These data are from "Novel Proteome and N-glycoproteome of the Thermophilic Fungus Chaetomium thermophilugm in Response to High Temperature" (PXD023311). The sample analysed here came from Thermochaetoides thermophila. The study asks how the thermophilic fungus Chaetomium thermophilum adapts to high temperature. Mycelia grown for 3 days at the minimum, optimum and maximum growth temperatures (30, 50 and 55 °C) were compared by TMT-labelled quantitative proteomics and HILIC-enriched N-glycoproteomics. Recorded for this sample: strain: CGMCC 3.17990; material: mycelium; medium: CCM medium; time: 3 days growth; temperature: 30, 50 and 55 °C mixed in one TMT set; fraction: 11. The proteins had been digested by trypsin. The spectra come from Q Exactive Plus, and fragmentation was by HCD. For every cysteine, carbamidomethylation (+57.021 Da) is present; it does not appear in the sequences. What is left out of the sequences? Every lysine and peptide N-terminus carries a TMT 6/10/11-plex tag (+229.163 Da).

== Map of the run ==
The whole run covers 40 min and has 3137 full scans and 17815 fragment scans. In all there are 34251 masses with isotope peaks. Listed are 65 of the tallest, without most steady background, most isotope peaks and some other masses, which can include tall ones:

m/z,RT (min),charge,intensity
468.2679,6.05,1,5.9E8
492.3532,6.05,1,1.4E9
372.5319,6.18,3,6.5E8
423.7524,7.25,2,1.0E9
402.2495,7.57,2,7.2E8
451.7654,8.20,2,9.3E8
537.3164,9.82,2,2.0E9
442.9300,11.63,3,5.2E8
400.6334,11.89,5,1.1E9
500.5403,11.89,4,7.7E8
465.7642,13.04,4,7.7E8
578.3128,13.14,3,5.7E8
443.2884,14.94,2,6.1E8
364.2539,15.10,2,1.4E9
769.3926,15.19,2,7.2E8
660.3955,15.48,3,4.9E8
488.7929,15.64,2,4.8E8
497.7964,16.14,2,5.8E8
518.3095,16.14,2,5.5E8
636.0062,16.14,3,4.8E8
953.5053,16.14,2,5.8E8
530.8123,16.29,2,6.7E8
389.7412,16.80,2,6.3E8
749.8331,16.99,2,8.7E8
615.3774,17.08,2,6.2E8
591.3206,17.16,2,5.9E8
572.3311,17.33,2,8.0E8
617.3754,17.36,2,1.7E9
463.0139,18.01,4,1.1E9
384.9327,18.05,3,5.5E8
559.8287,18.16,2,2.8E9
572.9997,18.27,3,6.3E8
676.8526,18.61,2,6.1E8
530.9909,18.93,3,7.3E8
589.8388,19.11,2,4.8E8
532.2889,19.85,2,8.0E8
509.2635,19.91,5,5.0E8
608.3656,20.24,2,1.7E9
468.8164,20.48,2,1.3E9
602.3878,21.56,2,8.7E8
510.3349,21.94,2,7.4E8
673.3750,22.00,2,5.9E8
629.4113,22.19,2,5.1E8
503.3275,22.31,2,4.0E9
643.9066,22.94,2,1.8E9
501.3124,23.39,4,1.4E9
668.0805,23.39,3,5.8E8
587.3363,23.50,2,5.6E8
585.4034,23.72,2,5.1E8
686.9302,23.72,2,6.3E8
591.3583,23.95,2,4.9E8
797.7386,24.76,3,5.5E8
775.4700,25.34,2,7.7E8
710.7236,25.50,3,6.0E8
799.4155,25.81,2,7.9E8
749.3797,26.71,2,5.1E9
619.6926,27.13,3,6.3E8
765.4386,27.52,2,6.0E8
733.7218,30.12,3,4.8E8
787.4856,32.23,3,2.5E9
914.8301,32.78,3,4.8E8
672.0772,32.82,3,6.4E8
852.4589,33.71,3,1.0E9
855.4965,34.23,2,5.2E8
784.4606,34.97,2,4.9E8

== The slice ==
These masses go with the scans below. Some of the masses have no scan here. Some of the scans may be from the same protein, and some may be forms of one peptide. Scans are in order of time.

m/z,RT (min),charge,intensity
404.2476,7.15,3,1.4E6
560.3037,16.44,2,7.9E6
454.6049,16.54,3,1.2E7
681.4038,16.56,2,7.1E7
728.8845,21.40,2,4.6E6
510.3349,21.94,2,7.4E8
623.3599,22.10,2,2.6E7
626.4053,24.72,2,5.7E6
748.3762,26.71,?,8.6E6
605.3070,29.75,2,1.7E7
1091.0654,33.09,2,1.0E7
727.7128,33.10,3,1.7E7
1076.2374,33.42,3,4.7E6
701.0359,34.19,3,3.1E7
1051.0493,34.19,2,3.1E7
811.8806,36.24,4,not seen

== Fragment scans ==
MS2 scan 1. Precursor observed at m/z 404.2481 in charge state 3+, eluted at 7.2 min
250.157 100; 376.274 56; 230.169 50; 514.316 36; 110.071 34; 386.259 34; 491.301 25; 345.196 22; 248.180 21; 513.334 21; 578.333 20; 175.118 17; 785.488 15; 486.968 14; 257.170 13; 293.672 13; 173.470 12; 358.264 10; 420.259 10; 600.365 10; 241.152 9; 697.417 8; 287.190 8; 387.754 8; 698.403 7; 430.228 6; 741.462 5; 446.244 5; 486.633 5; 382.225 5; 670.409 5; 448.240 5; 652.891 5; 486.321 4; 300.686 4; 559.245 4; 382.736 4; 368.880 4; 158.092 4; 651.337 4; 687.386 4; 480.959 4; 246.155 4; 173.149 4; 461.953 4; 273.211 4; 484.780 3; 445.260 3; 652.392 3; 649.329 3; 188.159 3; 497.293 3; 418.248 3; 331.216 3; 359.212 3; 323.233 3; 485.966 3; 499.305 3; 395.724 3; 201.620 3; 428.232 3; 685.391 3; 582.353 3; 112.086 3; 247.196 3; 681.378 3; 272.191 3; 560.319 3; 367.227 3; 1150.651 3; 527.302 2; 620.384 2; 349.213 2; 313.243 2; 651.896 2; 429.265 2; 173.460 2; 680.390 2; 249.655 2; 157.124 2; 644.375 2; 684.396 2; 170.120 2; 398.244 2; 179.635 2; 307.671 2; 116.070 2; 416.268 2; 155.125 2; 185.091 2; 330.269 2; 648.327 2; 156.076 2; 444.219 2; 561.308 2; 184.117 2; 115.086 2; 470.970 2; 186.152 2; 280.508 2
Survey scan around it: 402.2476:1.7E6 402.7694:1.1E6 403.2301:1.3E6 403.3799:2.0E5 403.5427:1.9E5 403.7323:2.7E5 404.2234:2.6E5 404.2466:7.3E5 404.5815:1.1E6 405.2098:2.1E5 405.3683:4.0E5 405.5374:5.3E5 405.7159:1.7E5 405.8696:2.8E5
Labelled peaks:
376.274 y1 +K
513.334 y2 +H
257.170 y2++
600.365 y3 +S
300.686 y3++
697.417 y4 +P
349.213 y4++
287.190 b1 +G
386.259 b2 +V
514.316 b3 +Q
698.403 b5 +PS
582.353 y3-H2O
497.293 b3-NH3
680.390 b5-H2O
681.378 b5-NH3
358.264 a2
486.321 a3
670.409 a5
398.244 p-H2O+++
110.071 Imm-H
230.169 whole tag
Leading candidate: GVQPSHK
Assignment confidence: very high

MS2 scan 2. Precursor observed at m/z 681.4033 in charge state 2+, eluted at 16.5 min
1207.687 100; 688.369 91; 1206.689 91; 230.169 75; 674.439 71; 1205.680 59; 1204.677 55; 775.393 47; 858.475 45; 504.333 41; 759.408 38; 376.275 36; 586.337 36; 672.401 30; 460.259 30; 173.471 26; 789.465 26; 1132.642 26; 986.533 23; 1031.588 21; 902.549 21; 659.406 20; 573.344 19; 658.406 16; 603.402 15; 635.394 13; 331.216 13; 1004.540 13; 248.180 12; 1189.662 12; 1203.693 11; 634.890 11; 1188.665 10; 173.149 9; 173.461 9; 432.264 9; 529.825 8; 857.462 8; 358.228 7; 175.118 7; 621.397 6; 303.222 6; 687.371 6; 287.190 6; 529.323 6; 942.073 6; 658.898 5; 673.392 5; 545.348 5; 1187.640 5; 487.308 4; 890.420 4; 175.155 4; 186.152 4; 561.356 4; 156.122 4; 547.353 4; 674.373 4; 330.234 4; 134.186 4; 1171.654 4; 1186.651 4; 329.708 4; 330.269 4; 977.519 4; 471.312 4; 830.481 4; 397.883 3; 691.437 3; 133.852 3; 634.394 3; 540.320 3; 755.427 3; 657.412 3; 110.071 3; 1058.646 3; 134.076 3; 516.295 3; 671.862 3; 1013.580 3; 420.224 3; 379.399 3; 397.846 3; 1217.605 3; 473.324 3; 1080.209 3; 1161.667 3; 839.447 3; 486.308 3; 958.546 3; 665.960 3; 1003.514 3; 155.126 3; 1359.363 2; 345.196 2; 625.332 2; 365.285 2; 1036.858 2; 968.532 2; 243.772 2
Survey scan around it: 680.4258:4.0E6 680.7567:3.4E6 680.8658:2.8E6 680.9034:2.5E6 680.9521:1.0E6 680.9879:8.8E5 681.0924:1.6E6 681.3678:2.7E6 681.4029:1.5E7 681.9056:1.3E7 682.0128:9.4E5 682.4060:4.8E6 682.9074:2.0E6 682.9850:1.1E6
Labelled peaks:
376.275 y1 +K
504.333 y2 +Q
603.402 y3 +V
674.439 y4 +A
789.465 y5 +D
902.549 y6 +L
1031.588 y7 +E
516.295 y7++
331.216 b1 +T
460.259 b2 +E
573.344 b3 +L
688.369 b4 +D
759.408 b5 +A
858.475 b6 +V
986.533 b7 +Q
487.308 y2-NH3
657.412 y4-NH3
1013.580 y7-H2O
303.222 a1
432.264 a2
545.348 a3
830.481 a6
672.401 p-H2O++
230.169 whole tag
Leading candidate: TELDAVQK
Assignment confidence: very high

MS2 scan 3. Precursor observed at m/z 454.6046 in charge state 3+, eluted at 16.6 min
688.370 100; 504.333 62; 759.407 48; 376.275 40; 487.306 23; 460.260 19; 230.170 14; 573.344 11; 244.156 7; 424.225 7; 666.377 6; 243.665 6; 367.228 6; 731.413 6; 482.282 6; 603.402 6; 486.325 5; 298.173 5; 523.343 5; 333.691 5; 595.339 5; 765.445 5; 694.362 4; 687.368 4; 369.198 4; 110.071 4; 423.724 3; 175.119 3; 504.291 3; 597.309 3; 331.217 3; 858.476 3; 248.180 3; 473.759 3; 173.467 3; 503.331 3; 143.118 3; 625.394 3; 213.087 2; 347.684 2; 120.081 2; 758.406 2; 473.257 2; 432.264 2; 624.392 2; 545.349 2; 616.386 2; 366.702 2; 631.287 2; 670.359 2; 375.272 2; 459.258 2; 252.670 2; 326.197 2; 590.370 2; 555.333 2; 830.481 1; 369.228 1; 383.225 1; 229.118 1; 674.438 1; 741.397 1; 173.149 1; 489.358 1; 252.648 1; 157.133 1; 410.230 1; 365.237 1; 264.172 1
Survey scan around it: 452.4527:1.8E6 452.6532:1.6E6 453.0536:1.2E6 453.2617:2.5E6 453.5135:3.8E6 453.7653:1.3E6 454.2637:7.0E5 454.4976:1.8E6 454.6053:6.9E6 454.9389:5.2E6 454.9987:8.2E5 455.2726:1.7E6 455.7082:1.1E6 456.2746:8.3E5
The same neutral mass as scan 2, in a different charge state and at about the same time. Recurring here: scan 2's b3, b4, b5, b6, y1, y2, y3 and y4.
Labelled peaks:
376.275 y1 +K
504.333 y2 +Q
252.670 y2++
603.402 y3 +V
674.438 y4 +A
331.217 b1 +T
460.260 b2 +E
573.344 b3 +L
688.370 b4 +D
759.407 b5 +A
858.476 b6 +V
486.325 y2-H2O
487.306 y2-NH3
244.156 y2-NH3++
555.333 b3-H2O
670.359 b4-H2O
741.397 b5-H2O
432.264 a2
545.349 a3
731.413 a5
830.481 a6
229.118 internal-LD
230.170 whole tag
Leading candidate: TELDAVQK
Assignment confidence: very high

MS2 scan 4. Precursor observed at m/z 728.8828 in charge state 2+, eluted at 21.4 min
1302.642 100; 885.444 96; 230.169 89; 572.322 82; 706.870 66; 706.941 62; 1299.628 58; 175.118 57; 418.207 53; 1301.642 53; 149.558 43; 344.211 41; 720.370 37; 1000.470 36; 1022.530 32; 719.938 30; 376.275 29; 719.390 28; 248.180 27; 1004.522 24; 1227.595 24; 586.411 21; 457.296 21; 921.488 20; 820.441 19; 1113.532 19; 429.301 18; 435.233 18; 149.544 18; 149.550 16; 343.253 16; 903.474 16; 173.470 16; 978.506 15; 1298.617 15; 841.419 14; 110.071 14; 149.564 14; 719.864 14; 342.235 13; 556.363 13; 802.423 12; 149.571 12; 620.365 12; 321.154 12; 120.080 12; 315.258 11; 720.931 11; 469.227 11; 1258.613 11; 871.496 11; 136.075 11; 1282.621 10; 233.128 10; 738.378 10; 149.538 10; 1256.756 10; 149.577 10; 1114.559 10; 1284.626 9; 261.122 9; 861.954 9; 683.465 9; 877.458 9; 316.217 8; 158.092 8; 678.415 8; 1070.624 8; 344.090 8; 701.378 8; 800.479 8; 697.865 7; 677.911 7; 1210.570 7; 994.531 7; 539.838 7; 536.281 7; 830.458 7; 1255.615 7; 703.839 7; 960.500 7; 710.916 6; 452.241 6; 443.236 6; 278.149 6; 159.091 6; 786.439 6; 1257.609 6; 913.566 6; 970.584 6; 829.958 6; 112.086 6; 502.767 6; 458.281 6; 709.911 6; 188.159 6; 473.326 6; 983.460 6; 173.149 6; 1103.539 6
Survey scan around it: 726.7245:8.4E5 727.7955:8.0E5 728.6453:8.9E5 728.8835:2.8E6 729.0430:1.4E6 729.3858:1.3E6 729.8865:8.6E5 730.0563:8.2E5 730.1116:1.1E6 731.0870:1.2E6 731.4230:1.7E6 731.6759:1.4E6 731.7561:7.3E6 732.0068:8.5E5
Labelled peaks:
175.118 y1 +R
435.233 y3 +PY
536.281 y4 +T
738.378 y6 +TT
885.444 y7 +F
1000.470 y8 +D
344.211 b1 +N
457.296 b2 +I
572.322 b3 +D
719.390 b4 +F
820.441 b5 +T
921.488 b6 +T
1022.530 b7 +T
158.092 y1-NH3
321.154 y2-NH3
418.207 y3-NH3
701.378 b4-H2O
802.423 b5-H2O
903.474 b6-H2O
1004.522 b7-H2O
316.217 a1
429.301 a2
994.531 a7
720.370 p-NH3++
112.086 Imm-R-NH3
120.080 Imm-F
136.075 Imm-Y
230.169 whole tag
Leading candidate: NIDFTTTPYR
Assignment confidence: very high

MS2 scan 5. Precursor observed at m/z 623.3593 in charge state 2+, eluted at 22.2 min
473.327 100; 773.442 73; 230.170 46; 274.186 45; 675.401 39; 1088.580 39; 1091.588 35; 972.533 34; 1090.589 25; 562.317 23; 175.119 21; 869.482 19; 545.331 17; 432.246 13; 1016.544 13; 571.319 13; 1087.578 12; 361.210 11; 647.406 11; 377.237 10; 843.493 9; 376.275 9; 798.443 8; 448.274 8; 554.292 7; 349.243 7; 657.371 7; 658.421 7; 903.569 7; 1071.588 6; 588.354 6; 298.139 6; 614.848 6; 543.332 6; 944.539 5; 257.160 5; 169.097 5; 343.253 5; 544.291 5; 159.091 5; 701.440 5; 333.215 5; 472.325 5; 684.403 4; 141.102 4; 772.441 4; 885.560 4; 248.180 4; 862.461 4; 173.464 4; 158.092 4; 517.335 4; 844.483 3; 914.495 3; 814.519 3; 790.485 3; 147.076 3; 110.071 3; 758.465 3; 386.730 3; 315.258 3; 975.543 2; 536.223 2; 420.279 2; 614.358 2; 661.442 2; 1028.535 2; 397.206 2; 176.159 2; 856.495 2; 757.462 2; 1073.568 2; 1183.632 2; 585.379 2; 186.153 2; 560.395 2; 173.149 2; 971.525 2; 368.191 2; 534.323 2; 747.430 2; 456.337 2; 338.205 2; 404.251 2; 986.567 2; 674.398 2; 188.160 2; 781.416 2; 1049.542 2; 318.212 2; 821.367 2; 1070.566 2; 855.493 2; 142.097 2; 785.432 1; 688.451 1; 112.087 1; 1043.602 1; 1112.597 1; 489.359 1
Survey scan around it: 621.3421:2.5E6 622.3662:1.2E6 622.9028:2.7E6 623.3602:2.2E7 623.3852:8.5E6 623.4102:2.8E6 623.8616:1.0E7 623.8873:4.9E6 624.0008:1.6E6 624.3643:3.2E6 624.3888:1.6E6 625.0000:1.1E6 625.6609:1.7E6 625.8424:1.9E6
Labelled peaks:
175.119 y1 +R
274.186 y2 +V
571.319 y5 +PAE
684.403 y6 +L
798.443 y7 +N
869.482 y8 +A
377.237 b1 +F
448.274 b2 +A
562.317 b3 +N
675.401 b4 +L
843.493 b6 +PA
972.533 b7 +E
158.092 y1-NH3
257.160 y2-NH3
554.292 y5-NH3
781.416 y7-NH3
349.243 a1
420.279 a2
534.323 a3
647.406 a4
944.539 a7
614.358 p-H2O++
614.848 p-NH3++
298.139 internal-PAE
397.206 internal-PAEV
112.087 Imm-R-NH3
230.170 whole tag
Leading candidate: FANLPAEVR
Assignment confidence: very high
Likely also present: IIETAIK (2+, m/z 623.41): y1 376.275, b2 456.337, y2 489.359, y3 560.395, b3 585.379, y4 661.442, b5 757.462, y5 790.485, y6 903.569

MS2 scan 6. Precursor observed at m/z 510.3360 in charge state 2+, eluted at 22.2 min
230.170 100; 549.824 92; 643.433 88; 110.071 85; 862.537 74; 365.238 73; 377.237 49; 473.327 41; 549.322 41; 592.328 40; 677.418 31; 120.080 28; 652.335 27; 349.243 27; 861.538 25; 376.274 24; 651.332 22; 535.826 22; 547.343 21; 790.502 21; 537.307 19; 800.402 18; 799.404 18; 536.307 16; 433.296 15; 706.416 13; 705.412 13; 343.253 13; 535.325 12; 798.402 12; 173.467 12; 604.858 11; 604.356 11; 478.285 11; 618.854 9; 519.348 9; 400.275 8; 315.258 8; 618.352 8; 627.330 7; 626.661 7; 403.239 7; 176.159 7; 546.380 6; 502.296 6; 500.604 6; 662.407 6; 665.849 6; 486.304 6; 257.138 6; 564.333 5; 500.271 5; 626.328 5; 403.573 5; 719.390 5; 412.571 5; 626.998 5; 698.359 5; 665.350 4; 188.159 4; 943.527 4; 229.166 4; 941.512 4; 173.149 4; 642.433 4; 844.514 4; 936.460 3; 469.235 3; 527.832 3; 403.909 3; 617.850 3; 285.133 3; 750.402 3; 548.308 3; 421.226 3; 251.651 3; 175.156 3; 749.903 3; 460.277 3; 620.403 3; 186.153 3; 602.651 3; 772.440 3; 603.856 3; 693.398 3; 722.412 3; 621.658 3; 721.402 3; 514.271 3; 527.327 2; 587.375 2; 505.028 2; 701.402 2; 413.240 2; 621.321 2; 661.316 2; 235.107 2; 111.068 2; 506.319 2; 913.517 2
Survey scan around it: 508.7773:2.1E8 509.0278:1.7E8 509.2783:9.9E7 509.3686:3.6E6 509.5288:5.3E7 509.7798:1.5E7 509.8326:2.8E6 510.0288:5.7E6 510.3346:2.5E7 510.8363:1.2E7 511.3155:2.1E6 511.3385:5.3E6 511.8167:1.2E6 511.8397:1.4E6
Labelled peaks: none made
Leading candidate: not identified

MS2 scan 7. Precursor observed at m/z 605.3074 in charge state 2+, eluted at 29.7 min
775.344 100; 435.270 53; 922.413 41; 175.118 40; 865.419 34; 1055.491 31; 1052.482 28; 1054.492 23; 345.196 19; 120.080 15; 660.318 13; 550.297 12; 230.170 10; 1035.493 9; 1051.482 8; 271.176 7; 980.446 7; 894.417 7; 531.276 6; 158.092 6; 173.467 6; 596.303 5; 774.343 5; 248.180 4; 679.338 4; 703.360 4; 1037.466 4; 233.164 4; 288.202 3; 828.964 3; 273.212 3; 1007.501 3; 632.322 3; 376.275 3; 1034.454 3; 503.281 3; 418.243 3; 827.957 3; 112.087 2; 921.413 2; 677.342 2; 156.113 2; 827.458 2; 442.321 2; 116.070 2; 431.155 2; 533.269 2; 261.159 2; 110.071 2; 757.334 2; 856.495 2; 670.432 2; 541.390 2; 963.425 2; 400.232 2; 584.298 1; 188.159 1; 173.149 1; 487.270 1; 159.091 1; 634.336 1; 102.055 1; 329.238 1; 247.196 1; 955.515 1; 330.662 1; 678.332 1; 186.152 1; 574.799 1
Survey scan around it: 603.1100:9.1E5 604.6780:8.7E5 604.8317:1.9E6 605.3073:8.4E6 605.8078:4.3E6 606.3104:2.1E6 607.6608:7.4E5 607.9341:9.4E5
Labelled peaks:
175.118 y1 +R
288.202 y2 +I
435.270 y3 +F
550.297 y4 +D
679.338 y5 +E
865.419 y6 +W
345.196 b1 +D
531.276 b2 +W
660.318 b3 +E
775.344 b4 +D
922.413 b5 +F
1035.493 b6 +I
158.092 y1-NH3
271.176 y2-NH3
418.243 y3-NH3
533.269 y4-NH3
757.334 b4-H2O
503.281 a2
632.322 a3
894.417 a5
1007.501 a6
596.303 p-H2O++
233.164 internal-FI-CO
261.159 internal-FI
431.155 internal-WED
102.055 Imm-E
112.087 Imm-R-NH3
120.080 Imm-F
159.091 Imm-W
230.170 whole tag
Leading candidate: DWEDFIR
Assignment confidence: very high

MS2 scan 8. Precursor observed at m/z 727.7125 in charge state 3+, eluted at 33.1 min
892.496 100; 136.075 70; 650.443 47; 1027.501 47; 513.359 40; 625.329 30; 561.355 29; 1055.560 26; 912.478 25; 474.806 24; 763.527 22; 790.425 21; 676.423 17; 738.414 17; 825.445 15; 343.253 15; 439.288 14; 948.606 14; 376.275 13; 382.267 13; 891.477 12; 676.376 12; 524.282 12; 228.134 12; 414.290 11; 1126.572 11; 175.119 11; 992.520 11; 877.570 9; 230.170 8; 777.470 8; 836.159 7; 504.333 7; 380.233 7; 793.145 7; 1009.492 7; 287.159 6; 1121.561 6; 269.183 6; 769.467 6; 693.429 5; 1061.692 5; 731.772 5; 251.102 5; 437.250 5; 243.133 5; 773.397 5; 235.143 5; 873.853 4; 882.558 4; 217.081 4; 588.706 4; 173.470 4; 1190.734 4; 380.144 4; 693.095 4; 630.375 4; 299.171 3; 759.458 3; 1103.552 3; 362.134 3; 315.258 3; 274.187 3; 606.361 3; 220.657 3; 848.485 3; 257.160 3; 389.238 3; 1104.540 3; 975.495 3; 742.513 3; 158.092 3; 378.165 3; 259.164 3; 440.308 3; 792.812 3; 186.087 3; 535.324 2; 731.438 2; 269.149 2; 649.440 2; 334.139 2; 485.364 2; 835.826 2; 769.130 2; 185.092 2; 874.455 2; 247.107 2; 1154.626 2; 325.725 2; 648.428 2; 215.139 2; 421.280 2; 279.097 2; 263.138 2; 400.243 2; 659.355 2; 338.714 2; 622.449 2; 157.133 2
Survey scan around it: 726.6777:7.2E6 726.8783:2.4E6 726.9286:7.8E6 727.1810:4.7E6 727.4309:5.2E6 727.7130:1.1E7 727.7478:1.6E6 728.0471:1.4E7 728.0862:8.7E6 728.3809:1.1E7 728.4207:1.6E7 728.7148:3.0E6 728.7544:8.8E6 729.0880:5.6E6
Labelled peaks:
175.119 y1 +R
274.187 y2 +V
437.250 y3 +Y
524.282 y4 +S
625.329 y5 +T
738.414 y6 +L
825.445 y7 +S
912.478 y8 +S
1027.501 y9 +D
1126.572 y10 +V
343.253 b1 +L
414.290 b2 +A
513.359 b3 +V
676.423 b4 +Y
777.470 b5 +T
892.496 b6 +D
1055.560 b7 +Y
1154.626 b8 +V
158.092 y1-NH3
257.160 y2-NH3
1009.492 y9-H2O
759.458 b5-H2O
315.258 a1
485.364 a3
648.428 a4
215.139 internal-LT
217.081 internal-TD
235.143 internal-VY-CO
251.102 internal-SY
263.138 internal-VY
279.097 internal-DY
362.134 internal-YTD-H2O
378.165 internal-DYV
380.144 internal-YTD
136.075 Imm-Y
230.170 whole tag
Leading candidate: LAVYTDYVDSSLTSYVR
Assignment confidence: very high

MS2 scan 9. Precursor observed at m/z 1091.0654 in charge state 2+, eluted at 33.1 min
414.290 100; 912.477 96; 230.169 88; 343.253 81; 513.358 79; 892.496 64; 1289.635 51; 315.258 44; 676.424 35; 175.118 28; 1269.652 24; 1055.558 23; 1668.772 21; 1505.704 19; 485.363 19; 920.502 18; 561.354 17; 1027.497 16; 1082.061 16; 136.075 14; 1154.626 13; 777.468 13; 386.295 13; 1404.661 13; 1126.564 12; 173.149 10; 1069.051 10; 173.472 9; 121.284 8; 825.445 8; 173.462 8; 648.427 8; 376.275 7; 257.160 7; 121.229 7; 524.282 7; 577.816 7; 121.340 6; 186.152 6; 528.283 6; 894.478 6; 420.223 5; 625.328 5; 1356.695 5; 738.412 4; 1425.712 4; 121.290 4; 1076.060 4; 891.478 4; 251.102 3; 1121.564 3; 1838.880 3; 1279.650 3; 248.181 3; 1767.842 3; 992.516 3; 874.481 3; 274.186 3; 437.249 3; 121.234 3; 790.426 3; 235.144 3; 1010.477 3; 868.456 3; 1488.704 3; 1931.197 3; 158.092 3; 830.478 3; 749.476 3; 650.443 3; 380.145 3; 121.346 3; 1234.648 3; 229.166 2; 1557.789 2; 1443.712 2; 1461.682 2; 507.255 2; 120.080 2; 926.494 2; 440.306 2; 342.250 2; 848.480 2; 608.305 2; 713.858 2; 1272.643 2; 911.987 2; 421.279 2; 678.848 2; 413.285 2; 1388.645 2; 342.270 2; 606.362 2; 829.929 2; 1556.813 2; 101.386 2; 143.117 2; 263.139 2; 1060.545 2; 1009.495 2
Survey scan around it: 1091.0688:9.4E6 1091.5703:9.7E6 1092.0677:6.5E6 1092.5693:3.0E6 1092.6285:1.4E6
Same neutral mass as scan 8, in a different charge state and at about the same time. The peaks in common include that scan's y3, y4, y5, y6, y7, y8, y9 and y10.
Labelled peaks:
175.118 y1 +R
274.186 y2 +V
437.249 y3 +Y
524.282 y4 +S
625.328 y5 +T
738.412 y6 +L
825.445 y7 +S
912.477 y8 +S
1027.497 y9 +D
1126.564 y10 +V
1289.635 y11 +Y
1404.661 y12 +D
1505.704 y13 +T
1668.772 y14 +Y
1767.842 y15 +V
1838.880 y16 +A
343.253 b1 +L
414.290 b2 +A
513.358 b3 +V
676.424 b4 +Y
777.468 b5 +T
892.496 b6 +D
1055.558 b7 +Y
1154.626 b8 +V
1269.652 b9 +D
1356.695 b10 +S
1443.712 b11 +S
1556.813 b12 +L
158.092 y1-NH3
257.160 y2-NH3
420.223 y3-NH3
507.255 y4-NH3
608.305 y5-NH3
1009.495 y9-H2O
1010.477 y9-NH3
874.481 b6-H2O
1425.712 b11-H2O
315.258 a1
386.295 a2
485.363 a3
648.427 a4
749.476 a5
1082.061 p-H2O++
235.144 internal-VY-CO
251.102 internal-SY
263.139 internal-VY
380.145 internal-YTD
136.075 Imm-Y
230.169 whole tag
Leading candidate: LAVYTDYVDSSLTSYVR
Assignment confidence: very high

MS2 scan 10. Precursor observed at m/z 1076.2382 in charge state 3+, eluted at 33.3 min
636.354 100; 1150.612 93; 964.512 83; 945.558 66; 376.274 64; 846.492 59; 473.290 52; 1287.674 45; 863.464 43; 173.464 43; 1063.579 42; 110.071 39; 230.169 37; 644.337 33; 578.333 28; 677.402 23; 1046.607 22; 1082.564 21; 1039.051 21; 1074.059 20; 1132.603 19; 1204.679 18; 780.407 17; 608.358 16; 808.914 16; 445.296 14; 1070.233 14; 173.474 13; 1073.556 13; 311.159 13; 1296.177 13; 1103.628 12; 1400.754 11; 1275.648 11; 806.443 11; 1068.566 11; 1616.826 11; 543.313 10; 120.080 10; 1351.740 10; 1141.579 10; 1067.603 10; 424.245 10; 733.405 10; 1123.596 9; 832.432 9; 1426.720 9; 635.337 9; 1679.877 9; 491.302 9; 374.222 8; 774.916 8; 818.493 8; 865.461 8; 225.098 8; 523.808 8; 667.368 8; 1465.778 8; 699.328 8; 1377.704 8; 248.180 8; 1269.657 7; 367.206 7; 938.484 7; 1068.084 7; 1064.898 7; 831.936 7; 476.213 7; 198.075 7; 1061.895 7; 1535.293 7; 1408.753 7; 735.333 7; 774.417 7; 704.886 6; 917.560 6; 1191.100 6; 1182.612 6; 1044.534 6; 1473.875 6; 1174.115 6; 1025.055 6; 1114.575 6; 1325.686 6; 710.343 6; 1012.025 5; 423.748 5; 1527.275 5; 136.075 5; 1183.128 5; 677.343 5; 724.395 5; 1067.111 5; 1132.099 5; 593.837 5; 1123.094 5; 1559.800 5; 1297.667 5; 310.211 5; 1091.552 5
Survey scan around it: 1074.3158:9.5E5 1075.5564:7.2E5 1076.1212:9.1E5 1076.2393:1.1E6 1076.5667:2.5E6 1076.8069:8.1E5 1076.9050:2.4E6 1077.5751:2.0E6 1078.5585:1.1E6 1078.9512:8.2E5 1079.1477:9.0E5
Labelled peaks:
376.274 y1 +K
491.302 y2 +D
578.333 y3 +S
677.402 y4 +V
806.443 y5 +E
863.464 y6 +G
964.512 y7 +T
1063.579 y8 +V
1150.612 y9 +S
1287.674 y10 +H
644.337 y10++
1400.754 y11 +L
774.417 y12++ +F
831.936 y13++ +D
938.484 y16++ +GGV
1012.025 y17++ +F
1141.579 y20++ +TGT
1191.100 y21++ +V
1296.177 y23++ +PI
1377.704 y24++ +Y
374.222 b2 +GS
473.290 b3 +V
636.354 b4 +Y
733.405 b5 +P
846.492 b6 +I
945.558 b7 +V
1046.607 b8 +T
1103.628 b9 +G
1204.679 b10 +T
1351.740 b11 +F
1408.753 b12 +G
1465.778 b13 +G
1679.877 b15 +VD
1039.051 b18++ +FLH
1082.564 b19++ +S
1132.099 b20++ +V
1182.612 b21++ +T
1275.648 b23++ +GE
1132.603 y9-H2O
1269.657 y10-H2O
635.337 y10-H2O++
1073.556 b19-H2O++
1123.094 b20-H2O++
445.296 a3
608.358 a4
818.493 a6
917.560 a7
1070.233 p-H2O+++
225.098 internal-HS
310.211 internal-PIV
110.071 Imm-H
120.080 Imm-F
136.075 Imm-Y
230.169 whole tag
774.916 y12++ iso1
832.432 y13++ iso1
1074.059 b19-H2O++ iso1
1123.596 b20-H2O++ iso1
Leading candidate: GSVYPIVTGTFGGVDFLHSVTGEVSDK
Assignment confidence: very high

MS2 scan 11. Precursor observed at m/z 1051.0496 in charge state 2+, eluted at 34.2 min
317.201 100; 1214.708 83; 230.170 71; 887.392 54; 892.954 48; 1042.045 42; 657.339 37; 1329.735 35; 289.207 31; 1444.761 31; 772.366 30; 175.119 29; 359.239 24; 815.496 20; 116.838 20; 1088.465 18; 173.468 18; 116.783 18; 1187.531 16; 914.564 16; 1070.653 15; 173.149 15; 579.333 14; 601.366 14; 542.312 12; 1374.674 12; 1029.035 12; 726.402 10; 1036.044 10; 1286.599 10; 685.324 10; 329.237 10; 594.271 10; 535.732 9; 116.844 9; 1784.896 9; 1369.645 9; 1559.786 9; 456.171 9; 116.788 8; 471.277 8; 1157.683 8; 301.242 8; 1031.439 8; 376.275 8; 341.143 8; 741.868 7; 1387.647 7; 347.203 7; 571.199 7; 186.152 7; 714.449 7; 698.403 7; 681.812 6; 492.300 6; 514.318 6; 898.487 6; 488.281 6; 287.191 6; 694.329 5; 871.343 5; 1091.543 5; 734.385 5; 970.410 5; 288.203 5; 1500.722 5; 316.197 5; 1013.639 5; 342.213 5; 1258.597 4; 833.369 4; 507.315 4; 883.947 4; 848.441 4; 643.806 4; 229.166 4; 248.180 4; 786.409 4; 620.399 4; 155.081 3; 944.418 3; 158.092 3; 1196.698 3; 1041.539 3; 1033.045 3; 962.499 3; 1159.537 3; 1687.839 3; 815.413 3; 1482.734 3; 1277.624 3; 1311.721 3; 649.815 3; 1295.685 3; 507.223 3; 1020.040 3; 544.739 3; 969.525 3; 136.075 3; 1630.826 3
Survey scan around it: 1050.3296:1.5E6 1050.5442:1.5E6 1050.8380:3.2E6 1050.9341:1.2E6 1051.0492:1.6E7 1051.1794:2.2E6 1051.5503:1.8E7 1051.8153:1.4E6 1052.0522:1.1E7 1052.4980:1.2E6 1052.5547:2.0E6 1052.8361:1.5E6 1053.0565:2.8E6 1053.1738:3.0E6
Labelled peaks:
175.119 y1 +R
288.203 y2 +L
359.239 y3 +A
488.281 y4 +E
601.366 y5 +L
714.449 y6 +I
815.496 y7 +T
914.564 y8 +V
1013.639 y9 +V
507.315 y9++
1070.653 y10 +G
1157.683 y11 +S
1214.708 y12 +G
1329.735 y13 +N(+0.98)
1444.761 y14 +D
1559.786 y15 +D
1630.826 y16 +A
1687.839 y17 +G
1784.896 y18 +P
892.954 y18++
317.201 b1 +S
471.277 b3 +PG
542.312 b4 +A
657.339 b5 +D
772.366 b6 +D
887.392 b7 +N(+0.98)
944.418 b8 +G
1031.439 b9 +S
1088.465 b10 +G
1187.531 b11 +V
1286.599 b12 +V
1387.647 b13 +T
1500.722 b14 +I
158.092 y1-NH3
342.213 y3-NH3
1196.698 y12-H2O
1311.721 y13-H2O
883.947 y18-H2O++
1369.645 b13-H2O
1482.734 b14-H2O
289.207 a1
514.318 a4
1159.537 a11
1042.045 p-H2O++
155.081 internal-PG
341.143 internal-PGAD
456.171 internal-PGADD
571.199 internal-PGADDN(+0.98)
230.170 whole tag
Leading candidate: SPGADDN(+0.98)GSGVVTILEALR
Assignment confidence: very high

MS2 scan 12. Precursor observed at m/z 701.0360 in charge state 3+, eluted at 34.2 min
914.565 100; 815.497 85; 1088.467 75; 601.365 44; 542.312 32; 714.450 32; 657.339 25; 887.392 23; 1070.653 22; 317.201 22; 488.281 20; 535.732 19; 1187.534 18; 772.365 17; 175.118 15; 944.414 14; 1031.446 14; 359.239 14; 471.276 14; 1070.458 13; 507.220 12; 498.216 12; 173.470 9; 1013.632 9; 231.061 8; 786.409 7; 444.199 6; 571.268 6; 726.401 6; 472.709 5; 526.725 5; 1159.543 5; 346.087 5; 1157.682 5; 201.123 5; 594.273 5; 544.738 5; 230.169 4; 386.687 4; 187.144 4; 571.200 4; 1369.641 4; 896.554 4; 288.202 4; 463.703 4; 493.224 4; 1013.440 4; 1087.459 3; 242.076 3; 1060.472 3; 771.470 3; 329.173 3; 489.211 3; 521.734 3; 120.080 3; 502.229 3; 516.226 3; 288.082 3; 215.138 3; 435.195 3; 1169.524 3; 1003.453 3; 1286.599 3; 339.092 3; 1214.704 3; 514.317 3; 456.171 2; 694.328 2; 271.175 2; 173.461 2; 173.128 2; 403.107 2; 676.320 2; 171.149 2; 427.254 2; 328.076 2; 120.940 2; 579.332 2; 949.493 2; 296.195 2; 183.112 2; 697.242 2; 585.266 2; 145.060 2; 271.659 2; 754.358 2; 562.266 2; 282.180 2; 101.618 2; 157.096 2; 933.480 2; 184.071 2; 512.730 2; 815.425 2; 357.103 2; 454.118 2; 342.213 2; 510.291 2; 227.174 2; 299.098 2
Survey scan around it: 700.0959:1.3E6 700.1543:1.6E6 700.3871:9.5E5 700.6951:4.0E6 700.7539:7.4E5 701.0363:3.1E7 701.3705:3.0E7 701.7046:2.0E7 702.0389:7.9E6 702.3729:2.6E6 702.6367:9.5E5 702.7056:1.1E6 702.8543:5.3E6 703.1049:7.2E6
Same neutral mass as scan 11, at another charge and at about the same time. Recurring here: that scan's y5, y6, y7, y8, y9, y10, y11 and y12.
Labelled peaks:
175.118 y1 +R
288.202 y2 +L
359.239 y3 +A
488.281 y4 +E
601.365 y5 +L
714.450 y6 +I
815.497 y7 +T
914.565 y8 +V
1013.632 y9 +V
1070.653 y10 +G
1157.682 y11 +S
1214.704 y12 +G
317.201 b1 +S
471.276 b3 +PG
542.312 b4 +A
657.339 b5 +D
772.365 b6 +D
887.392 b7 +N(+0.98)
944.414 b8 +G
1031.446 b9 +S
1088.467 b10 +G
1187.534 b11 +V
1286.599 b12 +V
271.175 y2-NH3
342.213 y3-NH3
896.554 y8-H2O
754.358 b6-H2O
1013.440 b9-H2O
1070.458 b10-H2O
1169.524 b11-H2O
1369.641 b13-H2O
514.317 a4
1003.453 a9
1060.472 a10
1159.543 a11
145.060 internal-GS
157.096 internal-GV
173.128 internal-VT-CO
183.112 internal-VT-H2O
187.144 internal-TI-CO
201.123 internal-VT
215.138 internal-TI
227.174 internal-IL
231.061 internal-DD
288.082 internal-DN(+0.98)G
346.087 internal-DDN(+0.98)
403.107 internal-DDN(+0.98)G
427.254 internal-ILEA
456.171 internal-PGADD
571.200 internal-PGADDN(+0.98)
230.169 whole tag
Leading candidate: SPGADDN(+0.98)GSGVVTILEALR
Assignment confidence: very high

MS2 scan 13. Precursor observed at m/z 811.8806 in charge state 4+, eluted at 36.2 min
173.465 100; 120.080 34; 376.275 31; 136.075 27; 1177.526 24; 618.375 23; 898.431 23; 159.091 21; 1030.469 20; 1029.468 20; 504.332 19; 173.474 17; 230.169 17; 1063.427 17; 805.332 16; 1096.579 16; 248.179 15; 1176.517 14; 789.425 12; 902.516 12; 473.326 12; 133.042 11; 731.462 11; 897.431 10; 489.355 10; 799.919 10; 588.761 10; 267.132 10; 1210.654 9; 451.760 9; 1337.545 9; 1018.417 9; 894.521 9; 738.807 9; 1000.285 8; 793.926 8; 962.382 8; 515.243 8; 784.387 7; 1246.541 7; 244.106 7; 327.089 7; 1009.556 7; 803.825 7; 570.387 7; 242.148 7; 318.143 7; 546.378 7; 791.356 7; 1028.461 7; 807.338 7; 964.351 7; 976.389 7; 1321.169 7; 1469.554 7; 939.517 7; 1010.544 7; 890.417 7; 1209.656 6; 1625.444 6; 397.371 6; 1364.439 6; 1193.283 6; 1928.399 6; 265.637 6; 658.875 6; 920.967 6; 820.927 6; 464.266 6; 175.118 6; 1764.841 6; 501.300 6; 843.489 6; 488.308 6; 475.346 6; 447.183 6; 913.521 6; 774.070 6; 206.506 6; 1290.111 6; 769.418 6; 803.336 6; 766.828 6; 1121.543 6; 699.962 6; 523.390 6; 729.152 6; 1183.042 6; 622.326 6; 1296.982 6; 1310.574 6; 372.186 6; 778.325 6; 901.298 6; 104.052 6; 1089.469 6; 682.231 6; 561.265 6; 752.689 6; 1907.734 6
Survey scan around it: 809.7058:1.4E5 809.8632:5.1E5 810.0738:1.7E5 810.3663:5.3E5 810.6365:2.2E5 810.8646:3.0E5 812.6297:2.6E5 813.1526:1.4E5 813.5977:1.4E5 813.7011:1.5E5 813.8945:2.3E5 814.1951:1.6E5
Labelled peaks: none made
Leading candidate: unknown

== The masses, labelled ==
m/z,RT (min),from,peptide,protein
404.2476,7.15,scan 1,GVQPSHK,"D-arabinono-1,4-lactone oxidase (G0S1N8)"
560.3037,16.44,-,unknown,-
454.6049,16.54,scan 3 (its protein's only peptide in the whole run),TELDAVQK,Eukaryotic translation initiation factor 3 subunit D (G0RZN4) (rests on one peptide)
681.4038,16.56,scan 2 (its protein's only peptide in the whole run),TELDAVQK,Eukaryotic translation initiation factor 3 subunit D (G0RZN4) (rests on one peptide)
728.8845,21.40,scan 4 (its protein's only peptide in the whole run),NIDFTTTPYR,"alpha-1,2-Mannosidase (G0S2A6) (rests on one peptide)"
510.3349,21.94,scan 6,unknown,-
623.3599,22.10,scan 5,FANLPAEVR,"D-arabinono-1,4-lactone oxidase (G0S1N8)"
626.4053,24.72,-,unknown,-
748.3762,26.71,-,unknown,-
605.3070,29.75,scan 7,DWEDFIR,"D-arabinono-1,4-lactone oxidase (G0S1N8)"
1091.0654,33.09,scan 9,LAVYTDYVDSSLTSYVR,Peptide hydrolase (G0S9N1)
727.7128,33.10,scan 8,LAVYTDYVDSSLTSYVR,Peptide hydrolase (G0S9N1)
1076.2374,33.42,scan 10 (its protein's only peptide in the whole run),GSVYPIVTGTFGGVDFLHSVTGEVSDK,Uncharacterized protein (G0SF23) (rests on one peptide)
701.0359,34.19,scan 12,SPGADDN(+0.98)GSGVVTILEALR,Peptide hydrolase (G0S9N1)
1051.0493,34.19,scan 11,SPGADDN(+0.98)GSGVVTILEALR,Peptide hydrolase (G0S9N1)
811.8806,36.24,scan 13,unknown,-

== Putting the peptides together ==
- Scans 1, 5 and 7: 3 peptides of D-arabinono-1,4-lactone oxidase (CTHT_0014270, G0S1N8, Chaetomium thermophilum). These scans cover residues 6-14, 328-334 and 483-489 of its 543 residues.
- Scans 8, 9, 11 and 12: 2 peptides of Peptide hydrolase (CTHT_0046490, G0S9N1, Chaetomium thermophilum). These scans cover residues 202-220 and 279-295 of its 374 residues.